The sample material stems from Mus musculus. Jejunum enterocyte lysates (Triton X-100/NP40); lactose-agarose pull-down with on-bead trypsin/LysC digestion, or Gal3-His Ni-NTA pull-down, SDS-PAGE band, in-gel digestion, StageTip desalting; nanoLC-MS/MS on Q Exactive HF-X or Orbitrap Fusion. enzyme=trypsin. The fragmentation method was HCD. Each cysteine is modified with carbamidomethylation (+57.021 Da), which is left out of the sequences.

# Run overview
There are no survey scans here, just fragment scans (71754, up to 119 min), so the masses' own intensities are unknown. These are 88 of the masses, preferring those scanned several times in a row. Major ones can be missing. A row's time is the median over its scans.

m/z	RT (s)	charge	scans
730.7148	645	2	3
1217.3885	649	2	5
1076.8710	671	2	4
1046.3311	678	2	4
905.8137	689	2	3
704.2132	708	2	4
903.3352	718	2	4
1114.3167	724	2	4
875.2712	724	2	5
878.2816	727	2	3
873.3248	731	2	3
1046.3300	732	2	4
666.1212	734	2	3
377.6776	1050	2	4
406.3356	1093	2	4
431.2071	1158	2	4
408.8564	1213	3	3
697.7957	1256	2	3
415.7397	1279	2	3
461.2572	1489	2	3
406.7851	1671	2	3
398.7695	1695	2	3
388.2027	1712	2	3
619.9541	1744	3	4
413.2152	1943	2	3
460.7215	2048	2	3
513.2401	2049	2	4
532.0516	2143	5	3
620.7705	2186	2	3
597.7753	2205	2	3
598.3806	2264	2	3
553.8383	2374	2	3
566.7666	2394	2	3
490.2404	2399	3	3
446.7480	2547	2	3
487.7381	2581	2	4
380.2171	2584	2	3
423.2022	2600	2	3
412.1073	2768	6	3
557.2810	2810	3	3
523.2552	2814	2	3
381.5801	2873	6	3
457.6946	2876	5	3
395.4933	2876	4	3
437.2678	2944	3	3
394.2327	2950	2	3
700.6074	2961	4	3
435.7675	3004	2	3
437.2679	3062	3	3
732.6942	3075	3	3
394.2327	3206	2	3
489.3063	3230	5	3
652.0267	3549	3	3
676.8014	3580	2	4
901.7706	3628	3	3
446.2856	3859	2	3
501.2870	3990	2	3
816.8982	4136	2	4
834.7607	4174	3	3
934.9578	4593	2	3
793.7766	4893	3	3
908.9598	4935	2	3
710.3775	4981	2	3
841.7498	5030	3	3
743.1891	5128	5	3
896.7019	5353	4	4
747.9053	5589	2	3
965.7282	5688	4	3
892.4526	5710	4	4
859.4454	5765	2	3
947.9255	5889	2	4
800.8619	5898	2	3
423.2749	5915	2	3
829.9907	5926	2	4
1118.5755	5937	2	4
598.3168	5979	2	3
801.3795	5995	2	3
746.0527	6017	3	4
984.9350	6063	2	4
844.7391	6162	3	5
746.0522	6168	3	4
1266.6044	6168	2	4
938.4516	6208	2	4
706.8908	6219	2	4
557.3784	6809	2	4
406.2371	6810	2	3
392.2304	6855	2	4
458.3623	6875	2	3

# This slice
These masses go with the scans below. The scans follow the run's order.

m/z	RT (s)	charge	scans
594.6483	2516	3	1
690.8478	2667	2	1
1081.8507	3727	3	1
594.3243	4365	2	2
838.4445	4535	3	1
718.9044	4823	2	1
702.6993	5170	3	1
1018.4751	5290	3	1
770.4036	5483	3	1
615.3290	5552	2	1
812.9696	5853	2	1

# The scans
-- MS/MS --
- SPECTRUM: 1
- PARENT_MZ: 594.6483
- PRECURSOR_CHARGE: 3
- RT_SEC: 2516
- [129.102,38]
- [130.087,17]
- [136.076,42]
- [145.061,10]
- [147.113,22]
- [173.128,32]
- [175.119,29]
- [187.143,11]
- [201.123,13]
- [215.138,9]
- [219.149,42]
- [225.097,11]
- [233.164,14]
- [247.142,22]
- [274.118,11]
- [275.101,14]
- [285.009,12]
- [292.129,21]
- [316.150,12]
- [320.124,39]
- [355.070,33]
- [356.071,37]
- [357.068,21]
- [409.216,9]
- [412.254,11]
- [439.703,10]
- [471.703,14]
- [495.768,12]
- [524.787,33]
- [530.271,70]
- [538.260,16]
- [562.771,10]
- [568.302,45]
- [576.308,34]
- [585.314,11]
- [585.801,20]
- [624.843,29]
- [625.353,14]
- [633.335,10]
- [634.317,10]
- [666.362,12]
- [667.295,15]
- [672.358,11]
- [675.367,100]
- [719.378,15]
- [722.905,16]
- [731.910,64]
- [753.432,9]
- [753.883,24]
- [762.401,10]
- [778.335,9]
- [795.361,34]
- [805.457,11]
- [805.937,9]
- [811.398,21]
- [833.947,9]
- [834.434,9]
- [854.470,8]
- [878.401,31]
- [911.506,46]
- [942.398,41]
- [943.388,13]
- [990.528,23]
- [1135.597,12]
Assigned peaks: 129.102 is y1-H2O | 130.087 is y1-NH3 | 145.061 is a2 | 147.113 is y1 | 201.123 is y2-NH3 | 292.129 is a3 | 320.124 is b3 | 412.254 is y4 | 524.787 is y10++ | 568.302 is y11++ | 624.843 is y12++ | 666.362 is y13-H2O++ | 675.367 is y13++ | 722.905 is y14-H2O++ | 731.910 is y14++ | 753.432 is y7 | 833.947 is y16++ | 911.506 is y9 | 1135.597 is y11
Best match: N(deam)GFLTISHGTANRPPAK [95%]

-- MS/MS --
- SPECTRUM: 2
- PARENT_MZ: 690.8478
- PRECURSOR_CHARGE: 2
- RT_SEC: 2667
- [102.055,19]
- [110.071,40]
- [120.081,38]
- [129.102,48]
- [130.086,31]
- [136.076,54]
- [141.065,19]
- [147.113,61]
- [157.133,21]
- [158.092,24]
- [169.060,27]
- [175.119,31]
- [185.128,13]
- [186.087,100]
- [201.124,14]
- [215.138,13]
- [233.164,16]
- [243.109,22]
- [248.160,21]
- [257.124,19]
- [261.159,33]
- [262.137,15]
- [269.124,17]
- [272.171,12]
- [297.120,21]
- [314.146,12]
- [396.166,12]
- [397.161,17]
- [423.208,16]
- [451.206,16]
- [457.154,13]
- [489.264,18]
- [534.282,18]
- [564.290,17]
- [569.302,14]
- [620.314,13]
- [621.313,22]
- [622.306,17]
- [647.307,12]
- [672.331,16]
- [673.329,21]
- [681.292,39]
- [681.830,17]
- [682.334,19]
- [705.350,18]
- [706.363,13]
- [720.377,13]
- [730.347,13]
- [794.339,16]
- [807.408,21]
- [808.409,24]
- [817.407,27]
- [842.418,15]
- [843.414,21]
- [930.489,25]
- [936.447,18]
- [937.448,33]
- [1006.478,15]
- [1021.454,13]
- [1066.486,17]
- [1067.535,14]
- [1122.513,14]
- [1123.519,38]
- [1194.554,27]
Assigned peaks: 110.071 is immonium H | 120.081 is immonium F | 129.102 is y1-H2O | 130.086 is y1-NH3 | 147.113 is y1 | 243.109 is b3 | 248.160 is y2 | 257.124 is ANA internal | 297.120 is b4-NH3 | 314.146 is b4 | 423.208 is a5 | 451.206 is b5 | 534.282 is y9++ | 564.290 is b6 | 682.334 is precursor-NH3++ | 817.407 is y7 | 930.489 is y8
Best match: GANAHLSTFSFTK [99%]

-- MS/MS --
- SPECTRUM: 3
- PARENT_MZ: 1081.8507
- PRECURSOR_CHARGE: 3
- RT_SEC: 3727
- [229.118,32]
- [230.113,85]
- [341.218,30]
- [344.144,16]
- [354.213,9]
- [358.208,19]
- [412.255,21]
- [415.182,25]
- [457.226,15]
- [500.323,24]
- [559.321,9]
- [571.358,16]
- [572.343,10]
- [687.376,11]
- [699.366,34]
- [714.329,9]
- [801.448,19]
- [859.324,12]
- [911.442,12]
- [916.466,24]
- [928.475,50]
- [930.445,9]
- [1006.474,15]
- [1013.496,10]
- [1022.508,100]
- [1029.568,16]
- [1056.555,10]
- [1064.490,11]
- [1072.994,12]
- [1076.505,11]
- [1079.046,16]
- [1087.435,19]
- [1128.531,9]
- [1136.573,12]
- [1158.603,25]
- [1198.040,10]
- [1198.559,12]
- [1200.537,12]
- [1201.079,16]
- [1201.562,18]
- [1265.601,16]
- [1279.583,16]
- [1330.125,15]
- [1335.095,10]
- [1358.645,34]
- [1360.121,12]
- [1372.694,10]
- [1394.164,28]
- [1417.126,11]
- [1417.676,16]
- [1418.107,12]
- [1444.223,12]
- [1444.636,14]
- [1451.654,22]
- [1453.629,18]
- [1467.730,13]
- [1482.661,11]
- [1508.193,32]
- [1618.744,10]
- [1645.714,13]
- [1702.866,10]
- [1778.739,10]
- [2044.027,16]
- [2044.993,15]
Assigned peaks: 229.118 is b2 | 344.144 is DLD internal | 354.213 is PQK internal | 415.182 is DLDA internal | 457.226 is b4 | 500.323 is y4 | 571.358 is y5 | 714.329 is b7 | 801.448 is y7 | 916.466 is y8 | 1013.496 is y18-H2O++ | 1022.508 is y18++ | 1029.568 is y9 | 1079.046 is y19++ | 1087.435 is b10 | 1136.573 is y20++ | 1158.603 is y10 | 1200.537 is b11 | 1201.079 is y21++ | 1265.601 is y22++ | 1279.583 is b12-H2O | 1330.125 is y23++ | 1358.645 is y24++ | 1394.164 is y25++ | 1451.654 is y26++ | 1508.193 is y27++ | 1702.866 is y15 | 2044.027 is y18
Best match: IDLDAGEEEDIPEDSKDTIEIDTEAPQKK [99%]

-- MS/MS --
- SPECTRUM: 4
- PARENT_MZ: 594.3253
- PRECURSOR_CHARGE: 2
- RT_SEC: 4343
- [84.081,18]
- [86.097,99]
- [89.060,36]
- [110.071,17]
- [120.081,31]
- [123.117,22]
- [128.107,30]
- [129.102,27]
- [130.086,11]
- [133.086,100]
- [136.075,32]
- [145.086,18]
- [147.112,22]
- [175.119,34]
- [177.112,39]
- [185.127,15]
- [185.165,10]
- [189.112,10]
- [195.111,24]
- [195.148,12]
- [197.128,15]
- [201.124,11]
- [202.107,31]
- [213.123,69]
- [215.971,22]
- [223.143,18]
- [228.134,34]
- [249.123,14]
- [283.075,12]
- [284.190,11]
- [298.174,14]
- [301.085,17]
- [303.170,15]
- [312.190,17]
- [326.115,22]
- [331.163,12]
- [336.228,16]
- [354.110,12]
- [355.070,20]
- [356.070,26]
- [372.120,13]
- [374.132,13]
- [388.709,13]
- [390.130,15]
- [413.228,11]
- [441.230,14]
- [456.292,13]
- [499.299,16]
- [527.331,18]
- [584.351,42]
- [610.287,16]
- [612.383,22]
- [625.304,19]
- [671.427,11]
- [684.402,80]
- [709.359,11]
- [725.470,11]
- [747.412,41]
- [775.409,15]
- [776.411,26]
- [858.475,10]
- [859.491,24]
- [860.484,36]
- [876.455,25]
Assigned peaks: 86.097 is immonium L/I | 120.081 is immonium F | 175.119 is y1 | 249.123 is a2 | 374.132 is b3-H2O | 499.299 is y4 | 612.383 is y5 | 725.470 is y6
Best match: EFDALLINPR [90%]

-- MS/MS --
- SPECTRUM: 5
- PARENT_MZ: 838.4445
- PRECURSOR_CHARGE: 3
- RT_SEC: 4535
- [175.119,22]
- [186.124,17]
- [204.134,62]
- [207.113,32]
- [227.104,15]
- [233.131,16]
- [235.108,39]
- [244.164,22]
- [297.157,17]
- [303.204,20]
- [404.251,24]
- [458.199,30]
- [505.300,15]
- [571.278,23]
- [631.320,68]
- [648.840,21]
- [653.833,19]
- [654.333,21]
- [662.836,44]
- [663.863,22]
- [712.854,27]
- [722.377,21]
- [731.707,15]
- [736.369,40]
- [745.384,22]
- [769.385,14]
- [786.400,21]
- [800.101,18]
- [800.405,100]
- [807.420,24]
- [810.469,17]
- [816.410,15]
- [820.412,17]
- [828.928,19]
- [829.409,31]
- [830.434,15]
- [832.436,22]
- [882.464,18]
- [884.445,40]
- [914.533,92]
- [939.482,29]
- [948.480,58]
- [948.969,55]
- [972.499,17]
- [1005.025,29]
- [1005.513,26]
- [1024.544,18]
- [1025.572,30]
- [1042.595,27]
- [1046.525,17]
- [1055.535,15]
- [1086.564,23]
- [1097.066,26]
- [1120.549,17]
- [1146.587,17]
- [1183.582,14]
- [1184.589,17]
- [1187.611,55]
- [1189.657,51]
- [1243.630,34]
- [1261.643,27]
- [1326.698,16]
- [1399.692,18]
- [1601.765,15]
Assigned peaks: 186.124 is y2-H2O | 204.134 is y2 | 297.157 is QPA internal | 303.204 is y3 | 404.251 is y4 | 458.199 is b4 | 505.300 is y5 | 571.278 is b5 | 653.833 is b12-H2O++ | 654.333 is b12-NH3++ | 662.836 is b12++ | 663.863 is y12++ | 736.369 is b13++ | 769.385 is b7 | 800.101 is y22+++ | 800.405 is b14++ | 807.420 is y15-H2O++ | 832.436 is precursor-H2O+++ | 882.464 is b8 | 884.445 is b16++ | 914.533 is y9 | 939.482 is b9 | 948.480 is b17++ | 1005.025 is b18++ | 1025.572 is y10-NH3 | 1042.595 is y10 | 1046.525 is b19-H2O++ | 1055.535 is b19++ | 1086.564 is b10 | 1097.066 is b20-H2O++ | 1146.587 is b21-H2O++ | 1187.611 is b11 | 1189.657 is y11 | 1326.698 is y12
Best match: DRADLPTLGFTHFQPAQLTTVGK [99%]

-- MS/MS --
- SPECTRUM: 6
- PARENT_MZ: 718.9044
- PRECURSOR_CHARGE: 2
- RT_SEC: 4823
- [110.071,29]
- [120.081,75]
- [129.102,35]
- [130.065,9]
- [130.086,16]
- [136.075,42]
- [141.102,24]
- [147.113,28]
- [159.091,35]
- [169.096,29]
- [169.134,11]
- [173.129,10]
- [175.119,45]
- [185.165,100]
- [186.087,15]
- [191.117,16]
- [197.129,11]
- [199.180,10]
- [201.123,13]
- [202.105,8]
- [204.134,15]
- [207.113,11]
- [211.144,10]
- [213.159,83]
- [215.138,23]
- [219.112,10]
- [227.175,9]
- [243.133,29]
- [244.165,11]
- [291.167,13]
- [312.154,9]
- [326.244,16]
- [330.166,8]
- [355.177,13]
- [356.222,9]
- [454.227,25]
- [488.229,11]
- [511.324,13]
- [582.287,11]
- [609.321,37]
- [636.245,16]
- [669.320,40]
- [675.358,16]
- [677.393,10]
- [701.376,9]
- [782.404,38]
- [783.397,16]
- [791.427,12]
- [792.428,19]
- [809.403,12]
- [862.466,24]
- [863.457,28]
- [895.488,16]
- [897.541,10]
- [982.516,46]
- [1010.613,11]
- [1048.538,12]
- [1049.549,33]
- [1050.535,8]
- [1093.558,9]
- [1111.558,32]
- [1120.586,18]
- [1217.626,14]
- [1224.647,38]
Assigned peaks: 129.102 is y1-H2O | 130.086 is y1-NH3 | 136.075 is immonium Y | 147.113 is y1 | 173.129 is SL-CO internal | 185.165 is a2 | 199.180 is IL-CO internal | 201.123 is SL internal | 204.134 is y2 | 213.159 is b2 | 215.138 is LE-CO internal | 227.175 is IL internal | 243.133 is LE internal | 291.167 is y3 | 312.154 is LES-H2O internal | 326.244 is b3 | 330.166 is LES internal | 454.227 is y4 | 582.287 is y5 | 669.320 is y6 | 782.404 is y7 | 895.488 is y8 | 982.516 is y9 | 1093.558 is y10-H2O | 1111.558 is y10 | 1224.647 is y11
Best match: VILESLLSQYSGK [99%]

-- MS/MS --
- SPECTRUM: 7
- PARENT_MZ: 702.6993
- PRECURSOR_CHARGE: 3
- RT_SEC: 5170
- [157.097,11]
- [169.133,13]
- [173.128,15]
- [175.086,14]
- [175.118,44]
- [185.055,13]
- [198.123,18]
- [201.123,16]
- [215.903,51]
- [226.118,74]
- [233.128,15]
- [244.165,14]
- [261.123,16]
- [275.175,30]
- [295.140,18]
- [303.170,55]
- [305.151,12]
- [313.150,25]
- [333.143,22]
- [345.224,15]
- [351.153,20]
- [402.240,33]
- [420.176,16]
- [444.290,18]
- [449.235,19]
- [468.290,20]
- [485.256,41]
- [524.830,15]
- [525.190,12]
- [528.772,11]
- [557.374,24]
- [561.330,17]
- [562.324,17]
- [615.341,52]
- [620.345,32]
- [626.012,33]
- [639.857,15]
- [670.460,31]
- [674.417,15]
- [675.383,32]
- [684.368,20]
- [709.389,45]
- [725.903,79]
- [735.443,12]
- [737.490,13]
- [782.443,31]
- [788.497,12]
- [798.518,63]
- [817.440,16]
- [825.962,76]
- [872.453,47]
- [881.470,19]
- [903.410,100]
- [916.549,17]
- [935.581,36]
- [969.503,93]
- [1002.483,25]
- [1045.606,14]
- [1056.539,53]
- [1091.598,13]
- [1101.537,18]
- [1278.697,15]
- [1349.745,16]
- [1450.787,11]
Assigned peaks: 175.118 is y1 | 295.140 is PQS-H2O internal | 313.150 is PQS internal | 345.224 is y3 | 444.290 is y4 | 468.290 is y8++ | 524.830 is y9++ | 525.190 is b5-H2O | 557.374 is y5 | 626.012 is y17+++ | 639.857 is y11++ | 670.460 is y6 | 675.383 is y12++ | 725.903 is y13++ | 782.443 is y14++ | 798.518 is y7 | 817.440 is y15-NH3++ | 825.962 is y15++ | 881.470 is y16-NH3++ | 935.581 is y8 | 1278.697 is y11 | 1349.745 is y12 | 1450.787 is y13
Best match: DDPQSITADDLHQLLVVAR [99%]

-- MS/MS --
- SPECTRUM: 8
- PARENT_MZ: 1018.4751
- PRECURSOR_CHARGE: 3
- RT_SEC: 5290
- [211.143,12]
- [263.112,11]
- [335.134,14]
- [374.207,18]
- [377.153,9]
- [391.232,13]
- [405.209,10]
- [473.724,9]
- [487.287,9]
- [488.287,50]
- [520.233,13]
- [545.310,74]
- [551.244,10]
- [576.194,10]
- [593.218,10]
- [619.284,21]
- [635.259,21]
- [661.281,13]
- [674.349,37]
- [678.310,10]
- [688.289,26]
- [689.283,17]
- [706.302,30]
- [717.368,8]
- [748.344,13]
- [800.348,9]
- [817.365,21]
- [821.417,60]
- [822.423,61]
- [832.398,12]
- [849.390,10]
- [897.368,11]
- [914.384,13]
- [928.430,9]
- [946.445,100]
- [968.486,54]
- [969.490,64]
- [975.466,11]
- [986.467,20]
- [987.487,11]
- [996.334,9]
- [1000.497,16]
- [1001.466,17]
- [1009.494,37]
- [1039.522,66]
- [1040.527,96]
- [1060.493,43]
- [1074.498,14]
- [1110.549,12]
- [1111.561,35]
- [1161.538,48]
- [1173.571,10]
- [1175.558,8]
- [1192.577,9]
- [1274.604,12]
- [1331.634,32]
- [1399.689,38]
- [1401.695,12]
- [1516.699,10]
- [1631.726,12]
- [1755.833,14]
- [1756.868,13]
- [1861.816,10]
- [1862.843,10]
Assigned peaks: 335.134 is YGN internal | 374.207 is PIY internal | 405.209 is y3 | 473.724 is y8++ | 487.287 is IPIY internal | 520.233 is y4 | 576.194 is b5-NH3 | 593.218 is b5 | 635.259 is y5 | 678.310 is a6 | 688.289 is b6-H2O | 689.283 is b6-NH3 | 706.302 is b6 | 748.344 is y6 | 849.390 is y7 | 928.430 is y8-H2O | 946.445 is y8 | 975.466 is y26+++ | 1060.493 is y9 | 1161.538 is y10 | 1175.558 is b10-NH3 | 1192.577 is b10 | 1274.604 is y11 | 1331.634 is y12 | 1516.699 is y14 | 1631.726 is y15 | 1861.816 is y17
Best match: EEYGNIPIYITEN(deam)GQGLTNPTLDDTER [90%]

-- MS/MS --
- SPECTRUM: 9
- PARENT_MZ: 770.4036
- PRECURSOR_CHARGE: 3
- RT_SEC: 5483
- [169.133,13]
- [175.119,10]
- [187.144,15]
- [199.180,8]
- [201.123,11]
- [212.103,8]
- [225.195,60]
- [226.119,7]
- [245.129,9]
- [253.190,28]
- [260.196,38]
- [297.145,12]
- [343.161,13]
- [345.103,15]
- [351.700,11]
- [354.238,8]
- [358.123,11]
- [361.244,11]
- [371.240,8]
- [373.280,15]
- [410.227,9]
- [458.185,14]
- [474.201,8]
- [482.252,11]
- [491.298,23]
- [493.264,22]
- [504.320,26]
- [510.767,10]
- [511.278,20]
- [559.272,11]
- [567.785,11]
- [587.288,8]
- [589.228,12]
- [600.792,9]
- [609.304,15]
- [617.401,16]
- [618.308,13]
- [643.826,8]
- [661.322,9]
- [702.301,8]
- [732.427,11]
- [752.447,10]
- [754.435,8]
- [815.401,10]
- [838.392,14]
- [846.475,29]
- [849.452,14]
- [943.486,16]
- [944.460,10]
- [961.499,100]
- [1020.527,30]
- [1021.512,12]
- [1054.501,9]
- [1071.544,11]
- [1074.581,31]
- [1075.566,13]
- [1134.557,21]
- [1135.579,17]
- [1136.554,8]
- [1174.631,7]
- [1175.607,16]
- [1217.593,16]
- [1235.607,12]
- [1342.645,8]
Assigned peaks: 187.144 is y3++ | 212.103 is PN internal | 225.195 is a2 | 245.129 is IM internal | 253.190 is b2 | 260.196 is y2 | 343.161 is LDN internal | 345.103 is DND internal | 351.700 is b6++ | 354.238 is b3 | 373.280 is y3 | 458.185 is LDND internal | 474.201 is NDIM internal | 482.252 is b8++ | 491.298 is b4 | 504.320 is y4 | 510.767 is b9++ | 559.272 is b10-NH3++ | 567.785 is b10++ | 609.304 is b11-H2O++ | 617.401 is y5 | 618.308 is b11++ | 732.427 is y6 | 838.392 is b15-NH3++ | 846.475 is y7 | 849.452 is b7 | 943.486 is y8-H2O | 944.460 is y8-NH3 | 961.499 is y8 | 1020.527 is b9 | 1074.581 is y9 | 1134.557 is b10 | 1217.593 is b11-H2O | 1235.607 is b11
Best match: (+26)-IITHPNFNGNTLDNDIMLIK [80%]

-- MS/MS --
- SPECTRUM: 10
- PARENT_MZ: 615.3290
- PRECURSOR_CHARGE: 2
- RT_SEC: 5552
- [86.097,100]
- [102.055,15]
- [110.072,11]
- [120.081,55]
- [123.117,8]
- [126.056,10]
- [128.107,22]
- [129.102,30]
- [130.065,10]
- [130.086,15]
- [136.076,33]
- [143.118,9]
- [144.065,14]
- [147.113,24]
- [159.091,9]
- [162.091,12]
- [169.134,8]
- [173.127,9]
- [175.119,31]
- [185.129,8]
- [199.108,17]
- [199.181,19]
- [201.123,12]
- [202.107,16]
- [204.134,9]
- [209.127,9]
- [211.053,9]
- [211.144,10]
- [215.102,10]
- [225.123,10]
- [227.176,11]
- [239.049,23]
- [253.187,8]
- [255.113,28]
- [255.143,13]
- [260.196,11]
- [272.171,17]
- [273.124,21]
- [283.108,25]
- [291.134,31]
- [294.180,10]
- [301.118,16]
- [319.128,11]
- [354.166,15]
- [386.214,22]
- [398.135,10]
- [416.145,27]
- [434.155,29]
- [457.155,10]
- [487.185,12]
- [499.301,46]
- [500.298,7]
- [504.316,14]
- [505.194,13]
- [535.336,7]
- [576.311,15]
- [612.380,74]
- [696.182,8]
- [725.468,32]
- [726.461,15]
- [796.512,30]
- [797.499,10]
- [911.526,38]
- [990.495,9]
Relative to scan 4, the neutral mass is about 42.01 Da heavier. The peaks in common include scan 4's y1, y4, y5 and y6.
Assigned peaks: 86.097 is immonium L/I | 102.055 is immonium E | 120.081 is immonium F | 144.065 is a1 | 175.119 is y1 | 185.129 is AL internal | 199.181 is LL-CO internal | 227.176 is LL internal | 255.143 is y2-NH3 | 272.171 is y2 | 291.134 is a2 | 301.118 is b2-H2O | 319.128 is b2 | 386.214 is y3 | 416.145 is b3-H2O | 434.155 is b3 | 487.185 is b4-H2O | 499.301 is y4 | 505.194 is b4 | 612.380 is y5 | 725.468 is y6 | 796.512 is y7 | 911.526 is y8
Best match: (ac)-EFDALLINPR [75%]

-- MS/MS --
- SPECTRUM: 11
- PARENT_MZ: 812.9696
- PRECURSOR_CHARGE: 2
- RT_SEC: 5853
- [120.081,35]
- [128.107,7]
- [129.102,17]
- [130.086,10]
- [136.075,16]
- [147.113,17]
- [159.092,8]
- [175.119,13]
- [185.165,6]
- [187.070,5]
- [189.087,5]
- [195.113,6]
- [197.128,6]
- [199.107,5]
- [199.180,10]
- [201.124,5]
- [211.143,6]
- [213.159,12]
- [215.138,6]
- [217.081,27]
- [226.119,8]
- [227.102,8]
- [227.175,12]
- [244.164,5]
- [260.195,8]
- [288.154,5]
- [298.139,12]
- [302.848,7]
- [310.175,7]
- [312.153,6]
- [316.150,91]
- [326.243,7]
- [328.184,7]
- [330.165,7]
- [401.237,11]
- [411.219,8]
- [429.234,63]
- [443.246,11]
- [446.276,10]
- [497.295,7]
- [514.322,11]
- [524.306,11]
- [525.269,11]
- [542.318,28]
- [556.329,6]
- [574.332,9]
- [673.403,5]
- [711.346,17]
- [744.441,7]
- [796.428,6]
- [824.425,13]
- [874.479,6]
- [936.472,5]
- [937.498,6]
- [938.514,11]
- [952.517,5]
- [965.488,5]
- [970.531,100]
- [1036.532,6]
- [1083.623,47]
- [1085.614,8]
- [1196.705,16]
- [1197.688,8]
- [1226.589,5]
Assigned peaks: 129.102 is y1-H2O | 130.086 is y1-NH3 | 147.113 is y1 | 159.092 is immonium W | 185.165 is VL-CO internal | 189.087 is a2 | 199.107 is PE-CO internal | 199.180 is LI-CO internal | 211.143 is LP internal | 213.159 is VL internal | 217.081 is b2 | 227.102 is PE internal | 227.175 is LI internal | 260.195 is y2 | 288.154 is a3 | 298.139 is b3-H2O | 316.150 is b3 | 326.243 is VLI internal | 328.184 is DVL internal | 401.237 is a4 | 411.219 is b4-H2O | 429.234 is b4 | 446.276 is y3 | 514.322 is a5 | 524.306 is b5-H2O | 525.269 is PEAVQ internal | 542.318 is b5 | 574.332 is y4 | 673.403 is y5 | 711.346 is PEAVQW internal | 744.441 is y6 | 970.531 is y8 | 1083.623 is y9 | 1196.705 is y10
Best match: TDVLILPEAVQWIK [99%]

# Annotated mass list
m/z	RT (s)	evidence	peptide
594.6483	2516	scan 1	N(deam)GFLTISHGTANRPPAK
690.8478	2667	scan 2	GANAHLSTFSFTK
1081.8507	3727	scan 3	IDLDAGEEEDIPEDSKDTIEIDTEAPQKK
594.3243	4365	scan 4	EFDALLINPR
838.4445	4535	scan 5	DRADLPTLGFTHFQPAQLTTVGK
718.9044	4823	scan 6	VILESLLSQYSGK
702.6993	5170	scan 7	DDPQSITADDLHQLLVVAR
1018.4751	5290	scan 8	EEYGNIPIYITEN(deam)GQGLTNPTLDDTER
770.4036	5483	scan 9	(+26)-IITHPNFNGNTLDNDIMLIK (uncertain)
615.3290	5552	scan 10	(ac)-EFDALLINPR (uncertain)
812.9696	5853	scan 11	TDVLILPEAVQWIK